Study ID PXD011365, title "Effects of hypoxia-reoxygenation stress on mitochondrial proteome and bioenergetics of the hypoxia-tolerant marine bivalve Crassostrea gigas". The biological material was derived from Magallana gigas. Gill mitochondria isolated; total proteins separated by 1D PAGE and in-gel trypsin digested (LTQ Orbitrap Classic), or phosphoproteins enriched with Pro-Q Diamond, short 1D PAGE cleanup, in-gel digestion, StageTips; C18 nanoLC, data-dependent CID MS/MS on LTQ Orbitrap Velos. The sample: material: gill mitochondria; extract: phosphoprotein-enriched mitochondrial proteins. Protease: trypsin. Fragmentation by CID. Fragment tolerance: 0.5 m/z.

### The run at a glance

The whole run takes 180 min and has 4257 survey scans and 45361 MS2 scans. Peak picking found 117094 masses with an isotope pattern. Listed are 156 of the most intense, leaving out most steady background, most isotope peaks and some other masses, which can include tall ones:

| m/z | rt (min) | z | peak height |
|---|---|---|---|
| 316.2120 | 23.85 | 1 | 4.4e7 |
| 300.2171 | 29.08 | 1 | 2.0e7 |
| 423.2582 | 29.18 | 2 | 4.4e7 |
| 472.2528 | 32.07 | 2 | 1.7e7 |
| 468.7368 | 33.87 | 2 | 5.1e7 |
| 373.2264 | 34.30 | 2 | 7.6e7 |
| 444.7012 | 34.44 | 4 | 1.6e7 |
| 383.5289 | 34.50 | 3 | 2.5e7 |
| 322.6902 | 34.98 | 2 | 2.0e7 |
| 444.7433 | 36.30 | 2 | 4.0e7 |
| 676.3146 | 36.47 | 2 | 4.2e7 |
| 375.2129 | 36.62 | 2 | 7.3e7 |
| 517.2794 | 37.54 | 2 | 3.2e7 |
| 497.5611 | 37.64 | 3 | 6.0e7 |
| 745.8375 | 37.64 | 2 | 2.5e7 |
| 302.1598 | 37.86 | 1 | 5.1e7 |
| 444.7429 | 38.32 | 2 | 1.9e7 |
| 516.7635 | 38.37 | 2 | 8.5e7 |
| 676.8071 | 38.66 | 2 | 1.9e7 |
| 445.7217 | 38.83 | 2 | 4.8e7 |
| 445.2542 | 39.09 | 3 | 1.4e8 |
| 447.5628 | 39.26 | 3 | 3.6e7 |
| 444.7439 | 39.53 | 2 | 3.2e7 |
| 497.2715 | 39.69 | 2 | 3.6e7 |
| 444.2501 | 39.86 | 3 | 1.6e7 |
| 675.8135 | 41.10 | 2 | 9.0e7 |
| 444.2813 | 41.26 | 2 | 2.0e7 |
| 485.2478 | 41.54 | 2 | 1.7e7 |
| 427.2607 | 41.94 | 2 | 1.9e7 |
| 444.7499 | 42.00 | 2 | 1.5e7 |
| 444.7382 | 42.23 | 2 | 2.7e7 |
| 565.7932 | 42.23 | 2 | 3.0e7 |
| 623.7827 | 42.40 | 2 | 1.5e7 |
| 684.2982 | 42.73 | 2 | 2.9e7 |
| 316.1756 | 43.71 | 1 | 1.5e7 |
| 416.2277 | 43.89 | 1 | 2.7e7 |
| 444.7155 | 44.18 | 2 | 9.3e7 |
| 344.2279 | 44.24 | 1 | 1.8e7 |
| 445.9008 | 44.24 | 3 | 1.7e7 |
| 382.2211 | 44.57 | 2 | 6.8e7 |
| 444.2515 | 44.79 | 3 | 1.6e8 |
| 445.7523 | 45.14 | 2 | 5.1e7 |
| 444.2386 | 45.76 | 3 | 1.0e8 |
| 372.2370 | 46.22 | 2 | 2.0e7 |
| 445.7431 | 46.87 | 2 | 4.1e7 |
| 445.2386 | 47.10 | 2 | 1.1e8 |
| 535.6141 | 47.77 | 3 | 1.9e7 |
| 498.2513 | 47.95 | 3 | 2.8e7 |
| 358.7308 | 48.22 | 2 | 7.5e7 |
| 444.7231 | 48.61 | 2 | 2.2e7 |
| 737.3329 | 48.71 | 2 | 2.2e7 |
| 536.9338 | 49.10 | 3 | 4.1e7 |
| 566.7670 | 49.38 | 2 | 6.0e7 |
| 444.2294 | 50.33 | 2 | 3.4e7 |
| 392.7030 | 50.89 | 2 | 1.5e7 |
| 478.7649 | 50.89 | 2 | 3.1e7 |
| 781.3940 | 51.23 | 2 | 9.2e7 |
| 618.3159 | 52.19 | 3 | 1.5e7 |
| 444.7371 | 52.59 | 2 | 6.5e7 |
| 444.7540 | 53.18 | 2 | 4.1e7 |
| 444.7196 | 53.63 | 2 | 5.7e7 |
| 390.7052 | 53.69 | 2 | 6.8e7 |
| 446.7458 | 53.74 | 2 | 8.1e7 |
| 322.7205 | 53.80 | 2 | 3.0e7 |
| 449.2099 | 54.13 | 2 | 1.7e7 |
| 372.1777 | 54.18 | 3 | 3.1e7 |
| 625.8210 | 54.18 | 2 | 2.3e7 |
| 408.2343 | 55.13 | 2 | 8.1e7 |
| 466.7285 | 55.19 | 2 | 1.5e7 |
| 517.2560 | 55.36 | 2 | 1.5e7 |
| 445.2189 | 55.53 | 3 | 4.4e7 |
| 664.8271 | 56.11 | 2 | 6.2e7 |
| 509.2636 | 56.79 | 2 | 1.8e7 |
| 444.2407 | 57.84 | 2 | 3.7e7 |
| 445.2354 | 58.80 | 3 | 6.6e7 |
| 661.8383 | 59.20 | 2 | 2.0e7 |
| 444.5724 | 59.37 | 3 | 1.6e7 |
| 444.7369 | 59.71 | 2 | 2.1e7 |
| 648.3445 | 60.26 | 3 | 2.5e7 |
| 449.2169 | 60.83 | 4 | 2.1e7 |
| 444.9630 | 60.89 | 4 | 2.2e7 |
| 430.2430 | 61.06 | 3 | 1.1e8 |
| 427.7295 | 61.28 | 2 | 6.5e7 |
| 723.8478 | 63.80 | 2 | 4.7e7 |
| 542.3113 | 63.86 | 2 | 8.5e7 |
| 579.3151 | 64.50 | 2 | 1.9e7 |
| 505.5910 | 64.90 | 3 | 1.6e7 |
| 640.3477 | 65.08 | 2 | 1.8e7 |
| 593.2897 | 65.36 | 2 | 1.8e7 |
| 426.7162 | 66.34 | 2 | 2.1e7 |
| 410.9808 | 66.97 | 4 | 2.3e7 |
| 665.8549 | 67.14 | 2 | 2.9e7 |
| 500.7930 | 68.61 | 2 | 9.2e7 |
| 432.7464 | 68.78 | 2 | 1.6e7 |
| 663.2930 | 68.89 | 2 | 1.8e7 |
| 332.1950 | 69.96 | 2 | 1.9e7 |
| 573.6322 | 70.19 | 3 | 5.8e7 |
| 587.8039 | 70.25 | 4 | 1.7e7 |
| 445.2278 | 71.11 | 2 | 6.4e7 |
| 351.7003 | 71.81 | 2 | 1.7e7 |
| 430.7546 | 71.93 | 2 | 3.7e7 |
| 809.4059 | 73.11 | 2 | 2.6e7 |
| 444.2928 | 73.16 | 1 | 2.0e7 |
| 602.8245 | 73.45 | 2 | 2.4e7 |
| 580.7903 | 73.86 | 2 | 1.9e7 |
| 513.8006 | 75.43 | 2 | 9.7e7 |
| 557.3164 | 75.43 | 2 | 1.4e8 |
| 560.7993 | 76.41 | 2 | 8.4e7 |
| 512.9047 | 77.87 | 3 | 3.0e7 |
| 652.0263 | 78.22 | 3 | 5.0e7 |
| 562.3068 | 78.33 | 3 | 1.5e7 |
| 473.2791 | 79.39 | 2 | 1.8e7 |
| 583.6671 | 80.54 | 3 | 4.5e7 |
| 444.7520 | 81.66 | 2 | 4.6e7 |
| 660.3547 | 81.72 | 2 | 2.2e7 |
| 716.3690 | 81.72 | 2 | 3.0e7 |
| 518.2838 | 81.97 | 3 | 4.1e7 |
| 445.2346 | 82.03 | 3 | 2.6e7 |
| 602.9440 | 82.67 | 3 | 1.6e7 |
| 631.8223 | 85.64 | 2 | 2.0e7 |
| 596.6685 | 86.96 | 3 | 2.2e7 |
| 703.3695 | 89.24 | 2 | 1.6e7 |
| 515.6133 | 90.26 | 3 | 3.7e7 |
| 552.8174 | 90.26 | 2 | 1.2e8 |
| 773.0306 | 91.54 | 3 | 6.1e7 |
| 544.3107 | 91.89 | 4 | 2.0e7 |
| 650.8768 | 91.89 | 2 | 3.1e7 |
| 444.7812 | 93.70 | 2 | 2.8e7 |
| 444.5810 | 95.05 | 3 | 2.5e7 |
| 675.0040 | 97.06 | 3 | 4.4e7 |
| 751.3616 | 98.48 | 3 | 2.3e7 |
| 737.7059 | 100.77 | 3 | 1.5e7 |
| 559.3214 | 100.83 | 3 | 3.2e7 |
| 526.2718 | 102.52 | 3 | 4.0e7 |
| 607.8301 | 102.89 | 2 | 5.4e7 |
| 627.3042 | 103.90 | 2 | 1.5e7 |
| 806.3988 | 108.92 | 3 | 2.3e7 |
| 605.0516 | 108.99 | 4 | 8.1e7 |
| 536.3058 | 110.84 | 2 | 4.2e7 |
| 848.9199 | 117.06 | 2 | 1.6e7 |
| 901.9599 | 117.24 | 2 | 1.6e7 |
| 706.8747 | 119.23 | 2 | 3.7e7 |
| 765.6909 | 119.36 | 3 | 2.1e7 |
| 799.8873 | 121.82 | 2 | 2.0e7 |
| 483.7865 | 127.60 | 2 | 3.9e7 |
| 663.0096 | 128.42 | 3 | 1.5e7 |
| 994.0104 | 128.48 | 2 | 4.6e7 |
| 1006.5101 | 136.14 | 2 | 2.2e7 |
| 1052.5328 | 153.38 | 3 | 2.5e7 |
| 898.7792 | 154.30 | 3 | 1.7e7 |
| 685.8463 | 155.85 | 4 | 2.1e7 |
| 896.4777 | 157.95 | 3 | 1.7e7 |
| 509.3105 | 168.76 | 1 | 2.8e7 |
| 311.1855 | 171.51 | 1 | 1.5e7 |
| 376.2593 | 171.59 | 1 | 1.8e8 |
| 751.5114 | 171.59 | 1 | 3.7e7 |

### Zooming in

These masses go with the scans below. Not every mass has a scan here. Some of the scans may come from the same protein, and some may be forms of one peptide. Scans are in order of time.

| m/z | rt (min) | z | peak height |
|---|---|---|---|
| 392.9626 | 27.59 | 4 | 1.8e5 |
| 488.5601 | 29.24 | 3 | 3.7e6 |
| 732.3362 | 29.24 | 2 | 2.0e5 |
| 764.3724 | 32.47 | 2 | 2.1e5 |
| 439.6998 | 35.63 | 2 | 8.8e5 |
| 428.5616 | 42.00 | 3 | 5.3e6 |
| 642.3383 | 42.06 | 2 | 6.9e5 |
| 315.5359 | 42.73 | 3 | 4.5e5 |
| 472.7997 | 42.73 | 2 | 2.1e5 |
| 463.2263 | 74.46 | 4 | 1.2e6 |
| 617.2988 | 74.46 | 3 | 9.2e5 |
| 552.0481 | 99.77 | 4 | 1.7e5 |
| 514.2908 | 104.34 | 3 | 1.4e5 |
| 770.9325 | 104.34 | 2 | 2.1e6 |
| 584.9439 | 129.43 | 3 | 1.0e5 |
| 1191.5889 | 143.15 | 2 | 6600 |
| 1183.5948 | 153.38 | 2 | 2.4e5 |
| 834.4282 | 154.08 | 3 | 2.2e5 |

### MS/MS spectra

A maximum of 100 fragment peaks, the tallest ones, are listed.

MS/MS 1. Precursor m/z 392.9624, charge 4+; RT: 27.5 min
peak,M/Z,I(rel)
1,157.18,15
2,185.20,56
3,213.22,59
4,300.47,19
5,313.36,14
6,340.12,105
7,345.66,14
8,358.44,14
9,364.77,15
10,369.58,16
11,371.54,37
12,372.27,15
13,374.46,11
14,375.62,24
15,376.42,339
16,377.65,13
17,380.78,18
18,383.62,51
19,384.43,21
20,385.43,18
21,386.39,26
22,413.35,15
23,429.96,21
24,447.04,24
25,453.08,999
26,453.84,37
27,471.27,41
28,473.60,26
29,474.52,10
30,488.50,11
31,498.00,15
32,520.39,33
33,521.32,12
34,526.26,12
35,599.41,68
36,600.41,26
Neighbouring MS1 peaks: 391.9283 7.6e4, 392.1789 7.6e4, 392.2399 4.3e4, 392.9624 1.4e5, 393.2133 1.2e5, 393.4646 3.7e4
Top candidate: unassigned

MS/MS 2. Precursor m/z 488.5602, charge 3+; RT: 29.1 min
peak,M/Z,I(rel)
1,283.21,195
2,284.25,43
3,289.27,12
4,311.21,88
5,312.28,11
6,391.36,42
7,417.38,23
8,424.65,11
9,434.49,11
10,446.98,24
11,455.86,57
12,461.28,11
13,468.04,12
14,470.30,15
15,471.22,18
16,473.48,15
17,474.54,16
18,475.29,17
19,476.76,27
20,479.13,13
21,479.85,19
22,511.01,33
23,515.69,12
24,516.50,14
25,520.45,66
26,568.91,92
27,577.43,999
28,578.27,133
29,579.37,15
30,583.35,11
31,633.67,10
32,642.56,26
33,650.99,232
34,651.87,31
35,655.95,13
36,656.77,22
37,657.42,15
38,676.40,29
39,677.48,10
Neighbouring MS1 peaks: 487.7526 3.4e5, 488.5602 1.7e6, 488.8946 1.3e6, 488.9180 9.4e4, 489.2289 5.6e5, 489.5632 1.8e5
Top candidate: YFNEEHQVQNR
Confidence: 0.99
Marked peaks: a(2) (283.21) | b(2) (311.21) | y(6)^2 (391.36) | y(3) (417.38) | y(7)^2 (455.86) | y(8)^2 (520.45) | y(9)^2 (577.43) | y(10)^2 (650.99)

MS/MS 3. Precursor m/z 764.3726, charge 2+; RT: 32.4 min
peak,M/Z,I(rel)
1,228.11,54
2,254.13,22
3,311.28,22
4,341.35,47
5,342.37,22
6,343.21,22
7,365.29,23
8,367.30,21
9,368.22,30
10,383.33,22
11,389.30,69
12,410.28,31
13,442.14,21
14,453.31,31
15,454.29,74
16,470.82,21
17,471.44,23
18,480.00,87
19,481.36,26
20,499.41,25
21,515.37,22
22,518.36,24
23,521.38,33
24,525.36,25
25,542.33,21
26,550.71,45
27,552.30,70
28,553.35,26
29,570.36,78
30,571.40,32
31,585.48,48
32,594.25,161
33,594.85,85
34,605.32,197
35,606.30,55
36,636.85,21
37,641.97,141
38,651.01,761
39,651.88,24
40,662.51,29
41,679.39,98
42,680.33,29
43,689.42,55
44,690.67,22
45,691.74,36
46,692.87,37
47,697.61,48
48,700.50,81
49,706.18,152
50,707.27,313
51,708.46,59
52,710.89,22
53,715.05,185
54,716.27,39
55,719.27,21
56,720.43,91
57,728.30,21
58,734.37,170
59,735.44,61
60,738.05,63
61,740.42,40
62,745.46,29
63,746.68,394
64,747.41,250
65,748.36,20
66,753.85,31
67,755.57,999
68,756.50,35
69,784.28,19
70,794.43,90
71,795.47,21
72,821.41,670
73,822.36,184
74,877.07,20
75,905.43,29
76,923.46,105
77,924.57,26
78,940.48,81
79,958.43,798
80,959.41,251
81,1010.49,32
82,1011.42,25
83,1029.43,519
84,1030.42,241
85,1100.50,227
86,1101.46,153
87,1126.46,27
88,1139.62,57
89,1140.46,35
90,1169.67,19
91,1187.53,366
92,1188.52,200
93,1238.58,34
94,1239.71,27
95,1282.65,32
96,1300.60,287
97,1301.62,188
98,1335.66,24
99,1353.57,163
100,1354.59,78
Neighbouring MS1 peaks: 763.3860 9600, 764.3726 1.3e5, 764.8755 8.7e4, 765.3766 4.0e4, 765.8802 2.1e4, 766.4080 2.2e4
Top candidate: unidentified

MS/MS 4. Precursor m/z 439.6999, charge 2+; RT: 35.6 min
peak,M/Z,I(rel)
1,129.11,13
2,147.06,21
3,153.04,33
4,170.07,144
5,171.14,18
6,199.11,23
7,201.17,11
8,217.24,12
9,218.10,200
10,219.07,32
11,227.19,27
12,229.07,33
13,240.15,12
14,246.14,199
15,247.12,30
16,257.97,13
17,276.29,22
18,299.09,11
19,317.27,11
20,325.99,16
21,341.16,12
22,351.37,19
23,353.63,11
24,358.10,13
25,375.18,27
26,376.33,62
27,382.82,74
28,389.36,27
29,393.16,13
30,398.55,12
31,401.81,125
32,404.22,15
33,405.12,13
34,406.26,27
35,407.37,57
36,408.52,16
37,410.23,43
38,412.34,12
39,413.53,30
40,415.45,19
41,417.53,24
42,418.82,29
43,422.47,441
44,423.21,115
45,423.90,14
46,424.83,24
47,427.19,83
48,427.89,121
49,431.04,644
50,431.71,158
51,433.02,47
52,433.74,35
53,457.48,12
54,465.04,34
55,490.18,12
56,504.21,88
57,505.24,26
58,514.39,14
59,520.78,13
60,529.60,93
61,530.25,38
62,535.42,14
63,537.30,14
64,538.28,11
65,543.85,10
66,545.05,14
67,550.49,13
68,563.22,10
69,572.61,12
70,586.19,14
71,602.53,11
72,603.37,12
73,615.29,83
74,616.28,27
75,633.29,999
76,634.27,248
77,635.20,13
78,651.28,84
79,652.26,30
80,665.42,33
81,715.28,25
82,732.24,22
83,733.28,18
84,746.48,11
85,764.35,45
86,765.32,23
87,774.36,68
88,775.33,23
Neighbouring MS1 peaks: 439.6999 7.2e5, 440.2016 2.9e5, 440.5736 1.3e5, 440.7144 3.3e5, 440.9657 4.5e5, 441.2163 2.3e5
Top candidate: NMEDLEK
Confidence: 0.90
Marked peaks: y(1) (147.06) | a(2) (218.10) | b(2)-NH3 (229.07) | b(2) (246.14) | y(2) (276.29) | b(3) (375.18) | y(3) (389.36) | prec-H2O^2 (431.04) | y(4) (504.21) | y(4) 13C (505.24) | y(5)-H2O (615.29) | y(5) (633.29) | y(5) 13C (634.27) | b(6)-NH3 (715.28) | b(6) (732.24) | y(6) (764.35) | y(6) 13C (765.32)

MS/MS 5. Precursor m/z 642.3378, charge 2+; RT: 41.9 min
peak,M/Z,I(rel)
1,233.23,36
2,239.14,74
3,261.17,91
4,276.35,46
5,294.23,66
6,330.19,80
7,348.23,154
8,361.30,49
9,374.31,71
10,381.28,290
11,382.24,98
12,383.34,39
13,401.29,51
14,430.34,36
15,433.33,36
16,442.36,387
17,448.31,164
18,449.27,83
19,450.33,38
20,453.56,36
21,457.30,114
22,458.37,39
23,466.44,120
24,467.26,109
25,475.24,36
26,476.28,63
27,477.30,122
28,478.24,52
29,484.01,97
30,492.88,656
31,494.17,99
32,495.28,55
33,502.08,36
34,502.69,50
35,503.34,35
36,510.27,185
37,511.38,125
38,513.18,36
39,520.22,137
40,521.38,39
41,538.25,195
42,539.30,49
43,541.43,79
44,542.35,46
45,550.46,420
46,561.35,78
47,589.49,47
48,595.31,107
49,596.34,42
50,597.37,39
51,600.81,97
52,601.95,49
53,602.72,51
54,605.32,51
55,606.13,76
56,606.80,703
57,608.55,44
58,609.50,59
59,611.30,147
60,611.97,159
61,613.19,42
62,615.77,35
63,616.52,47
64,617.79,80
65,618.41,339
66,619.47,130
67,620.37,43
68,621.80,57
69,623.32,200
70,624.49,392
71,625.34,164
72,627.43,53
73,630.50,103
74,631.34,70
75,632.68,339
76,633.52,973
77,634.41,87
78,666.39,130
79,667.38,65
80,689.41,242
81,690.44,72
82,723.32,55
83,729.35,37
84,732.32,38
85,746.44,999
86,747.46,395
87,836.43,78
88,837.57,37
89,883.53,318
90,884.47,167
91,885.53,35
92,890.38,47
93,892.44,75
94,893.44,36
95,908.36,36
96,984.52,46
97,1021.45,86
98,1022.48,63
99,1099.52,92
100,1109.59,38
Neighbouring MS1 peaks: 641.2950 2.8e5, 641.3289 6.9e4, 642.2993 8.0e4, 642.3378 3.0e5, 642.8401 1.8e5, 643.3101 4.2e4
Top candidate: ALDTHGAGLSSVR
Confidence: 0.99
Marked peaks: y(3) (361.30) | b(4) (401.29) | y(4)-H2O (430.34) | y(9)^2 (442.36) | y(4) (448.31) | y(10)^2 (492.88) | a(5) (510.27) | b(5)-H2O (520.22) | b(5)-H2O 13C (521.38) | b(5) (538.25) | b(5) 13C (539.30) | y(11)^2 (550.46) | y(5) (561.35) | b(6) (595.31) | b(6) 13C (596.34) | y(12)^2 (606.80) | y(6) (618.41) | y(6) 13C (619.47) | prec-H2O^2 (633.52) | b(7) (666.39) | b(7) 13C (667.38) | y(7) (689.41) | y(7) 13C (690.44) | b(8) (723.32) | y(8) (746.44) | y(8) 13C (747.46) | b(9) (836.43) | b(9) 13C (837.57) | y(9) (883.53) | y(9) 13C (884.47) | y(10) (984.52) | y(11) (1099.52) | b(12) (1109.59)

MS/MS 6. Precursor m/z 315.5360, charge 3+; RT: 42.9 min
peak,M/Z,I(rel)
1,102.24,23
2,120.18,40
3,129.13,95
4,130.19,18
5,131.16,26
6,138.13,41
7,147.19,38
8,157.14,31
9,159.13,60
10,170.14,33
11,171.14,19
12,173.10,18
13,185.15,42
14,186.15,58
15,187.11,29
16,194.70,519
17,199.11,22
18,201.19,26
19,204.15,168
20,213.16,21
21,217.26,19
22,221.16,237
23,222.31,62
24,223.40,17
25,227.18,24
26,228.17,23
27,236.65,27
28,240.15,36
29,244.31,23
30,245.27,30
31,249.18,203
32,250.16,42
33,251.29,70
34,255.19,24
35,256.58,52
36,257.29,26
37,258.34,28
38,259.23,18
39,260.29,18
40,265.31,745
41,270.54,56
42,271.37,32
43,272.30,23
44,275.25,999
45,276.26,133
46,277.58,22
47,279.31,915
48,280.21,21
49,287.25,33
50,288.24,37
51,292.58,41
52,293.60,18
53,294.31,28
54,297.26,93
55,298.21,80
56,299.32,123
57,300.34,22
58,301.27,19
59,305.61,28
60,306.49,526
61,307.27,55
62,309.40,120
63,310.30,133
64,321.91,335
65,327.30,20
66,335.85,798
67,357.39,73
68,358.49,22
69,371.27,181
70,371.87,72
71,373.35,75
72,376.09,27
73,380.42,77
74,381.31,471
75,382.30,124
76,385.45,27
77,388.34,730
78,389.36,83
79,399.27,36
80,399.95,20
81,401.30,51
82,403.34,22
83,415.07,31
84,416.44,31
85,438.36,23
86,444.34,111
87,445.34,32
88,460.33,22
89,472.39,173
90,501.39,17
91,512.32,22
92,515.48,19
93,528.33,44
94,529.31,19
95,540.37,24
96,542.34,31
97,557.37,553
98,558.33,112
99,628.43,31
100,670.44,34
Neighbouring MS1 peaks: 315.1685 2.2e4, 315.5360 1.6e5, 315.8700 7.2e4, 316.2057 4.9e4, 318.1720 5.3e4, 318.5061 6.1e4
Top candidate: FKPALLAGK
Confidence: 0.99
Marked peaks: y(1)-H2O (129.13) | y(1) (147.19) | y(4)^2 (194.70) | y(2) (204.15) | y(3) (275.25) | b(5)^2 (279.31) | b(7)^2 or y(4)-NH3 (371.27) | b(3) (373.35) | y(4) (388.34) | y(4) 13C (389.36) | b(4) (444.34) | b(4) 13C (445.34) | y(5) (501.39) | b(5) (557.37) | b(5) 13C (558.33) | b(6) (670.44)

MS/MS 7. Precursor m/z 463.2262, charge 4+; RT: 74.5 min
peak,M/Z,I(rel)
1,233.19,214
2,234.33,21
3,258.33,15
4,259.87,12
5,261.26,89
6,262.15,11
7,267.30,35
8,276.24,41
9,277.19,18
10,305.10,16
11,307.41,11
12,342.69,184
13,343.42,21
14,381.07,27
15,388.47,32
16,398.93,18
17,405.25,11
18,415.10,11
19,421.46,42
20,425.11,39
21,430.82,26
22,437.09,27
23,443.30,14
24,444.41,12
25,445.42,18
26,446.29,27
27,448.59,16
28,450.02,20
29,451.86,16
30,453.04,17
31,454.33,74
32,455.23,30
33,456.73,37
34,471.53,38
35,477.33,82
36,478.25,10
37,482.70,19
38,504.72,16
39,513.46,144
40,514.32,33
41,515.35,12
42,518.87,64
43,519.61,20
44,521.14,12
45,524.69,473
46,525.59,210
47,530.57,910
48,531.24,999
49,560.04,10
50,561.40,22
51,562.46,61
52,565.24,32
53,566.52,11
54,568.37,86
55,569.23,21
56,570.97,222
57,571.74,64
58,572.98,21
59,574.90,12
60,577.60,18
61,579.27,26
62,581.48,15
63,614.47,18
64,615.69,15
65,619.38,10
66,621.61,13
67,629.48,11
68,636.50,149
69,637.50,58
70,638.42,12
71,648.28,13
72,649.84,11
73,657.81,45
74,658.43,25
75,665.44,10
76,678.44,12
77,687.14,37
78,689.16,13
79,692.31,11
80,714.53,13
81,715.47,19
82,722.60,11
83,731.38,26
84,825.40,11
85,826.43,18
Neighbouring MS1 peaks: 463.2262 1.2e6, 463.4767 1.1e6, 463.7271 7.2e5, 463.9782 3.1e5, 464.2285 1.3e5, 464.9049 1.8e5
Top candidate: FIC[+57.0215]GTMDIHKELEEK
Confidence: 0.99
Marked peaks: a(2) (233.19) | b(2) (261.26) | y(2) (276.24) | y(8)^3 (342.69) | b(3) (421.46) | y(8)^2 (513.46) | y(13)^3 (530.57) | b(5)-H2O (561.40) | y(14)^3 (568.37) | y(9)^2 (570.97) | b(5) (579.27) | y(10)^2 (636.50) | y(11)^2 (687.14)

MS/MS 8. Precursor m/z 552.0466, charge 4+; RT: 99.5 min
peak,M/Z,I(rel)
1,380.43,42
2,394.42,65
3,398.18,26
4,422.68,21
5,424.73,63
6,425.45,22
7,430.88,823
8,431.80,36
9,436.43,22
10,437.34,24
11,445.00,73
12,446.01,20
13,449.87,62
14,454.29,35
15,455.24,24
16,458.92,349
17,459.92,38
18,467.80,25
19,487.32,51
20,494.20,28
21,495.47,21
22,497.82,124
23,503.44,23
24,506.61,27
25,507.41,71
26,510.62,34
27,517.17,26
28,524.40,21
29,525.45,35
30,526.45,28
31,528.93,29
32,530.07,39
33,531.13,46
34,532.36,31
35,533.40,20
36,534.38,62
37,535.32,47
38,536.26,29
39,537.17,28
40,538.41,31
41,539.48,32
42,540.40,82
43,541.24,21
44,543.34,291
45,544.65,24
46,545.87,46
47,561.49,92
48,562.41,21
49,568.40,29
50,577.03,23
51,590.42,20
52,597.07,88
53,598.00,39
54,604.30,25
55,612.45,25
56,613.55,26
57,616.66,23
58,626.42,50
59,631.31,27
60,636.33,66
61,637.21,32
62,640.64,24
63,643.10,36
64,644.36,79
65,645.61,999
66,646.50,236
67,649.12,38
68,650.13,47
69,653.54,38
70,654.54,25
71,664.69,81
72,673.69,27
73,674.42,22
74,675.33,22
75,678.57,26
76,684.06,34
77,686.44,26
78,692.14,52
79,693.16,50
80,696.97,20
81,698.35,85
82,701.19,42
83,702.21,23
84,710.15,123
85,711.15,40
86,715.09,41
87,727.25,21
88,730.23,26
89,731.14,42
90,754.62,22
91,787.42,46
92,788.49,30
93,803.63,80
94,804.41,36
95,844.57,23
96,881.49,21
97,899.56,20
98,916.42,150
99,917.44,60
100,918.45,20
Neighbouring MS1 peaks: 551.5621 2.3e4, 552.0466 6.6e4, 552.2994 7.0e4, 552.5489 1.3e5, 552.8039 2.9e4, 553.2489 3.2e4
Top candidate: LFHYPEEPATLYLTNLRK
Confidence: 0.99
Marked peaks: y(11)^3 (430.88) | b(7)^2 (458.92) | y(9)^2 (561.49) | y(10)^2 (597.07) | y(11)^2 (645.61) | y(17)^3 (698.35) | y(12)^2 (710.15) | b(6) (787.42) | b(6) 13C (788.49) | b(7) (916.42) | b(7) 13C (917.44)

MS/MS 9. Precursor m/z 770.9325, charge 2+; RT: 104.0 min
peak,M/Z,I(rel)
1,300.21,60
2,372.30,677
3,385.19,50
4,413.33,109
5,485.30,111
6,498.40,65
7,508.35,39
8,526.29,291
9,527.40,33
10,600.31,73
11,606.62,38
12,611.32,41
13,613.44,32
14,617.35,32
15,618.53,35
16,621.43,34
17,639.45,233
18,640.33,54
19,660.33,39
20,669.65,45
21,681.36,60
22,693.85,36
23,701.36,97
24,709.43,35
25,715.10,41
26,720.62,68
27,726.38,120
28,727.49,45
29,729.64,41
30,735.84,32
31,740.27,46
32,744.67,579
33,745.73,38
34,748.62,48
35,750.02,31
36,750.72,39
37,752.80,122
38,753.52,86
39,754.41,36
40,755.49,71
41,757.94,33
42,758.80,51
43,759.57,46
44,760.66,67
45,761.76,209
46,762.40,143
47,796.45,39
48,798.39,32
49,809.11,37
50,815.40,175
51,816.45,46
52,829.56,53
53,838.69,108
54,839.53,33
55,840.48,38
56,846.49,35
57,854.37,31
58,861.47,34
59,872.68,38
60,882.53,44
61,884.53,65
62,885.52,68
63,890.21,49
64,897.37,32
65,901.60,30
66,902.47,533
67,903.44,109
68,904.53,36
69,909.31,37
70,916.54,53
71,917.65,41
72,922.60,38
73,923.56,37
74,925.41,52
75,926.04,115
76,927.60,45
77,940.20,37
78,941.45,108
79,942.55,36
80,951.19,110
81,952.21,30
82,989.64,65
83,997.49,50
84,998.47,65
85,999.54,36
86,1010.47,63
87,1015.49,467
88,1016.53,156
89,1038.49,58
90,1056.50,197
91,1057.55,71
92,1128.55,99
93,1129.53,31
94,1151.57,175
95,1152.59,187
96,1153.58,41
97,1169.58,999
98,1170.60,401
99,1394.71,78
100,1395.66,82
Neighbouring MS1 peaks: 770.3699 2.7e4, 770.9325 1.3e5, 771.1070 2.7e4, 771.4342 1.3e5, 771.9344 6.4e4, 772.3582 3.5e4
Top candidate: ALDLIISNTDLPQK
Confidence: 0.99
Marked peaks: b(3) (300.21) | y(3) (372.30) | a(4) (385.19) | b(4) (413.33) | y(4) (485.30) | a(5) (498.40) | b(5) (526.29) | b(5) 13C (527.40) | y(5) (600.31) | a(6) (611.32) | b(6) (639.45) | b(6) 13C (640.33) | y(6) (701.36) | b(7) (726.38) | b(7) 13C (727.49) | prec-H2O^2 (761.76) | y(7)-NH3 (798.39) | y(7) (815.40) | y(7) 13C (816.45) | b(8) (840.48) | y(8) (902.47) | y(8) 13C (903.44) | b(9) (941.45) | b(9) 13C (942.55) | y(9)-H2O (997.49) | y(9)-NH3 (998.47) | y(9)-NH3 13C (999.54) | y(9) (1015.49) | y(9) 13C (1016.53) | b(10)-H2O (1038.49) | b(10) (1056.50) | b(10) 13C (1057.55) | y(10) (1128.55) | y(10) 13C (1129.53) | b(11)-H2O (1151.57) | b(11)-NH3 (1152.59) | b(11)-NH3 13C (1153.58) | b(11) (1169.58) | b(11) 13C (1170.60) | b(13) (1394.71) | b(13) 13C (1395.66)

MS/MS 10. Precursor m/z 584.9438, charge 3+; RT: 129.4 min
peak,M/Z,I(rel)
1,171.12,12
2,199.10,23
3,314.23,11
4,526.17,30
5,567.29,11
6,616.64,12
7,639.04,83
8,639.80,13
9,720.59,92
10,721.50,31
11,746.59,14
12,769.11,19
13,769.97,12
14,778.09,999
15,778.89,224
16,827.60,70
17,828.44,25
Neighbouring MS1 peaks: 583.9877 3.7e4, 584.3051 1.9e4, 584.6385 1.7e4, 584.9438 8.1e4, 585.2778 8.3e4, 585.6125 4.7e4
Top candidate: VVDYPDHFWFWNK
Confidence: 0.90
Marked peaks: b(2) (199.10) | b(3) (314.23) | y(9)^2 (639.04) | y(10)^2 (720.59) | y(11)^2 (778.09) | y(12)^2 (827.60)

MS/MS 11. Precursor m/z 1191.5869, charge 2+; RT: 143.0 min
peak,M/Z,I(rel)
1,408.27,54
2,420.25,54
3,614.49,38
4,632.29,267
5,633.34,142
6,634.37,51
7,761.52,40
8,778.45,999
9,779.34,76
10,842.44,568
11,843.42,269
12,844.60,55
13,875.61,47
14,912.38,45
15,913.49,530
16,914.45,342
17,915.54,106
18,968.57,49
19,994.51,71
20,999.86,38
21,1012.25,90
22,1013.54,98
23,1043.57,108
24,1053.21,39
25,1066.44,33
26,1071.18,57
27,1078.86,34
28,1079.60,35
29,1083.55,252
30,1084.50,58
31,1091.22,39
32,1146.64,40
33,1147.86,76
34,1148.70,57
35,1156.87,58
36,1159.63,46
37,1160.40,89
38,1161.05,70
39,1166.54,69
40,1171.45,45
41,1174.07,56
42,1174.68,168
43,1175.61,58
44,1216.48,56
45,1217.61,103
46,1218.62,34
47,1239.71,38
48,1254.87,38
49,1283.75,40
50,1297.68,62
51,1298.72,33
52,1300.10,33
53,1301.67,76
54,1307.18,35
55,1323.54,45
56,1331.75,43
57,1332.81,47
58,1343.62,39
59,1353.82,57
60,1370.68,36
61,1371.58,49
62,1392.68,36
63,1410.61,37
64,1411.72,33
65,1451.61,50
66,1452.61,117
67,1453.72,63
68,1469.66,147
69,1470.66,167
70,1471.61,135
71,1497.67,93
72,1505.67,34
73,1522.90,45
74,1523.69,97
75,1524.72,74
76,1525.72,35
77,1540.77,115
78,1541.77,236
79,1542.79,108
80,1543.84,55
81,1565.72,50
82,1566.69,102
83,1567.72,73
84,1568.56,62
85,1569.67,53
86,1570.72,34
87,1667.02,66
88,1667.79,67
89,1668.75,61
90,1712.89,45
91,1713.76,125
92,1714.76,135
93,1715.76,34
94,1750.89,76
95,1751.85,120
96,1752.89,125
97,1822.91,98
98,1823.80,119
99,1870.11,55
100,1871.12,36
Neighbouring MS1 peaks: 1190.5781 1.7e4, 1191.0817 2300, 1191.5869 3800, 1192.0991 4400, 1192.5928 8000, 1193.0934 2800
Top candidate: LIATDGVFSM[+15.9949]DGFVAPLPDIC[+57.0215]K
Confidence: 0.99
Marked peaks: y(3) (420.25) | y(5) (632.29) | y(5) 13C (633.34) | y(7) (842.44) | y(7) 13C (843.42) | y(8) (913.49) | y(8) 13C (914.45) | y(9)-H2O (994.51) | y(10) (1159.63) | b(11) (1166.54) | y(12) (1331.75) | b(13) (1370.68) | b(14)-H2O (1451.61) | b(14) (1469.66) | b(14) 13C (1470.66) | b(15)-NH3 (1523.69) | b(15)-NH3 13C (1524.72) | b(15) (1540.77) | y(14) (1565.72) | y(15) (1712.89) | b(17) (1750.89)

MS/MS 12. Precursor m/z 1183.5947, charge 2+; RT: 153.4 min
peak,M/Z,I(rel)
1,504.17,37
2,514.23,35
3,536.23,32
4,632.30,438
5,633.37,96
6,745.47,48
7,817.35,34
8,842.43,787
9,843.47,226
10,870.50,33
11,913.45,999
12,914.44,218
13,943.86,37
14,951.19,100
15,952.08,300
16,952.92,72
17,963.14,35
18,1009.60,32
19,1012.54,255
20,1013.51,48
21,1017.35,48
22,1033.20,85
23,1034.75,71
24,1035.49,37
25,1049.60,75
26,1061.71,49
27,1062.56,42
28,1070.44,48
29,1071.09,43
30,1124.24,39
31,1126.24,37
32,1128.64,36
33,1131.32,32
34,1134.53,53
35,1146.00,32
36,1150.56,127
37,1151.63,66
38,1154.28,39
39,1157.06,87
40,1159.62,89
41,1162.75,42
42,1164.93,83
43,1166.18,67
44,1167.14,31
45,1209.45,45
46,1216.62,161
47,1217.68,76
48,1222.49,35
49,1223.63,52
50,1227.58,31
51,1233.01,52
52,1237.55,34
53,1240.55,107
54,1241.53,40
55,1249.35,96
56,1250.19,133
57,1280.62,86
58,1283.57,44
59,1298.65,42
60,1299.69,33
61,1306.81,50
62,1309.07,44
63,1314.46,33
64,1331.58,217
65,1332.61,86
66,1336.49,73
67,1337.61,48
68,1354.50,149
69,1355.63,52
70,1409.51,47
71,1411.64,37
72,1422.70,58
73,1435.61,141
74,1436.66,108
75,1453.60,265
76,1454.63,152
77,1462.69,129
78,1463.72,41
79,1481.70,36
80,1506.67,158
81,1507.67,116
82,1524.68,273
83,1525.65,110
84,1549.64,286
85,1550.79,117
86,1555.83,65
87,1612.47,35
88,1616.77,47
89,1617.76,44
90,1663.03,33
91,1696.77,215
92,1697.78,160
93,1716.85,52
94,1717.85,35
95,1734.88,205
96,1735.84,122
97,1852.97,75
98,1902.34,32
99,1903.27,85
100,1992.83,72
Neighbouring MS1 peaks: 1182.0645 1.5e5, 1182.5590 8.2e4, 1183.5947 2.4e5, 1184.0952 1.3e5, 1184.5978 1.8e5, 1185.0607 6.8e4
Compared with scan 11, this peptide measures about 15.98 Da lighter. Recurring here: that scan's y(5), y(7), y(8), y(10) and y(12). Moved by the same mass: scan 11's b(11) to 1150.56, b(13) to 1354.50, b(14) to 1453.60, b(15) to 1524.68, b(17) to 1734.88.
Top candidate: LIATDGVFSMDGFVAPLPDIC[+57.0215]K
Confidence: 0.99
Marked peaks: b(5) (514.23) | y(5) (632.30) | y(5) 13C (633.37) | y(6) (745.47) | b(8) (817.35) | y(7) (842.43) | y(7) 13C (843.47) | y(8) (913.45) | y(8) 13C (914.44) | y(9) (1012.54) | y(9) 13C (1013.51) | b(10) (1035.49) | y(20)^2 (1070.44) | b(11) (1150.56) | b(11) 13C (1151.63) | y(10) (1159.62) | y(11) (1216.62) | y(11) 13C (1217.68) | y(12) (1331.58) | y(12) 13C (1332.61) | b(13) (1354.50) | b(13) 13C (1355.63) | b(14)-H2O (1435.61) | b(14)-H2O 13C (1436.66) | b(14) (1453.60) | b(14) 13C (1454.63) | y(13) (1462.69) | y(13) 13C (1463.72) | b(15)-H2O (1506.67) | b(15)-H2O 13C (1507.67) | b(15) (1524.68) | b(15) 13C (1525.65) | y(14) (1549.64) | y(14) 13C (1550.79) | y(15) (1696.77) | y(15) 13C (1697.78) | b(17)-H2O (1716.85) | b(17)-H2O 13C (1717.85) | b(17) (1734.88) | b(17) 13C (1735.84) | y(17) (1852.97)

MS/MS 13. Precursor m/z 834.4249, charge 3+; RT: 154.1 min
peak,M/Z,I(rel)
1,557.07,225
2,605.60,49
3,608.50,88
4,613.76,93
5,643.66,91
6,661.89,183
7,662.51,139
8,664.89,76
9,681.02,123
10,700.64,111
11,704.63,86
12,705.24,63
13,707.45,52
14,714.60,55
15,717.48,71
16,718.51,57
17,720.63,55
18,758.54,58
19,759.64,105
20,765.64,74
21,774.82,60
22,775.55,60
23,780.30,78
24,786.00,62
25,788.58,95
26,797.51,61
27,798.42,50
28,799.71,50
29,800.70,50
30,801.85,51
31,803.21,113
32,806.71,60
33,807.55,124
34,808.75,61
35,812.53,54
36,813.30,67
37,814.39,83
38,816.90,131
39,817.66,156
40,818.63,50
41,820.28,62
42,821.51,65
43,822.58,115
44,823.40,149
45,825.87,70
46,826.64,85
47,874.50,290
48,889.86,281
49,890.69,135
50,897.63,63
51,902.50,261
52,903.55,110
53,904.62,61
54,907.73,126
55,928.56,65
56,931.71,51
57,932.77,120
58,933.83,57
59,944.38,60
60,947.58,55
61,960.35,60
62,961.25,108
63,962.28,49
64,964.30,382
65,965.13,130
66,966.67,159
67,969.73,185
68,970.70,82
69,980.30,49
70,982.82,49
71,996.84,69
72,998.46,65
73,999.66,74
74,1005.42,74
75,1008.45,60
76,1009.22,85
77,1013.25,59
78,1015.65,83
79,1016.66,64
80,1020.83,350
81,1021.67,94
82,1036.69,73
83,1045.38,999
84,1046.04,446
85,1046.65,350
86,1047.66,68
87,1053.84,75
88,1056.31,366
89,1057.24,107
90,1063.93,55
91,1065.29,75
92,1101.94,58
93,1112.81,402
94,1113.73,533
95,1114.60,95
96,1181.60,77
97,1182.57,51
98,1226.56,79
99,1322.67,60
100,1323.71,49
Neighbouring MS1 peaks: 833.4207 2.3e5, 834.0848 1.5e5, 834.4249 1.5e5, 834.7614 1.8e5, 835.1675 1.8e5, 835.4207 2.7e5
Top candidate: unidentified

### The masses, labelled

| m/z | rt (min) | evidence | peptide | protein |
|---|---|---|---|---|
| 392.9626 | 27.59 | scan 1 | not assigned | - |
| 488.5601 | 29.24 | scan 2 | YFNEEHQVQNR | a variant or close relative of Uncharacterized protein (A0A8W8JNA7) |
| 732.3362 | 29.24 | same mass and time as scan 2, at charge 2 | YFNEEHQVQNR | a variant or close relative of Uncharacterized protein (A0A8W8JNA7) |
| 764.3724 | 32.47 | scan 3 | not assigned | - |
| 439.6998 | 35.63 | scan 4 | NMEDLEK | 2-amino-3-ketobutyrate coenzyme A ligase, mitochondrial (A0A8W8N4Y9) |
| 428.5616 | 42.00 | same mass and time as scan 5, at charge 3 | ALDTHGAGLSSVR | 2-amino-3-ketobutyrate coenzyme A ligase, mitochondrial (A0A8W8N4Y9) |
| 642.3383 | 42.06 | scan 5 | ALDTHGAGLSSVR | 2-amino-3-ketobutyrate coenzyme A ligase, mitochondrial (A0A8W8N4Y9) |
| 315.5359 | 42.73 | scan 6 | FKPALLAGK | a variant or close relative of Uncharacterized protein (A0A8W8JNA7) |
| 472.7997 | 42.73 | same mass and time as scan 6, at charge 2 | FKPALLAGK | a variant or close relative of Uncharacterized protein (A0A8W8JNA7) |
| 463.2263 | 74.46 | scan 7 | FIC[+57.0215]GTMDIHKELEEK | 2-amino-3-ketobutyrate coenzyme A ligase, mitochondrial (A0A8W8N4Y9) |
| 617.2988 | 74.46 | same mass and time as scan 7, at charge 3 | FIC[+57.0215]GTMDIHKELEEK | 2-amino-3-ketobutyrate coenzyme A ligase, mitochondrial (A0A8W8N4Y9) |
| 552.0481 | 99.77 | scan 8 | LFHYPEEPATLYLTNLRK | Uncharacterized protein (A0A8W8JNA7) |
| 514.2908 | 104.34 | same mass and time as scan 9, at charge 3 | ALDLIISNTDLPQK | 2-amino-3-ketobutyrate coenzyme A ligase, mitochondrial (A0A8W8N4Y9) |
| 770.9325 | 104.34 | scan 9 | ALDLIISNTDLPQK | 2-amino-3-ketobutyrate coenzyme A ligase, mitochondrial (A0A8W8N4Y9) |
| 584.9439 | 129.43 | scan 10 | VVDYPDHFWFWNK | COX1 |
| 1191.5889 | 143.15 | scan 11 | LIATDGVFSM[+15.9949]DGFVAPLPDIC[+57.0215]K | 2-amino-3-ketobutyrate coenzyme A ligase, mitochondrial (A0A8W8N4Y9) |
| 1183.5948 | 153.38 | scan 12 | LIATDGVFSMDGFVAPLPDIC[+57.0215]K | 2-amino-3-ketobutyrate coenzyme A ligase, mitochondrial (A0A8W8N4Y9) |
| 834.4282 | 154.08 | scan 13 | not assigned | - |

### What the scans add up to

- Scans 2, 6 and 8: 3 peptides of Uncharacterized protein (A0A8W8JNA7, Magallana gigas) or of its close relatives.
- Scans 4, 5, 7, 9, 11 and 12: 5 peptides of 2-amino-3-ketobutyrate coenzyme A ligase, mitochondrial (A0A8W8N4Y9, Magallana gigas). These scans cover residues 92-119, 181-187, 199-220 and 310-323 of its 421 residues.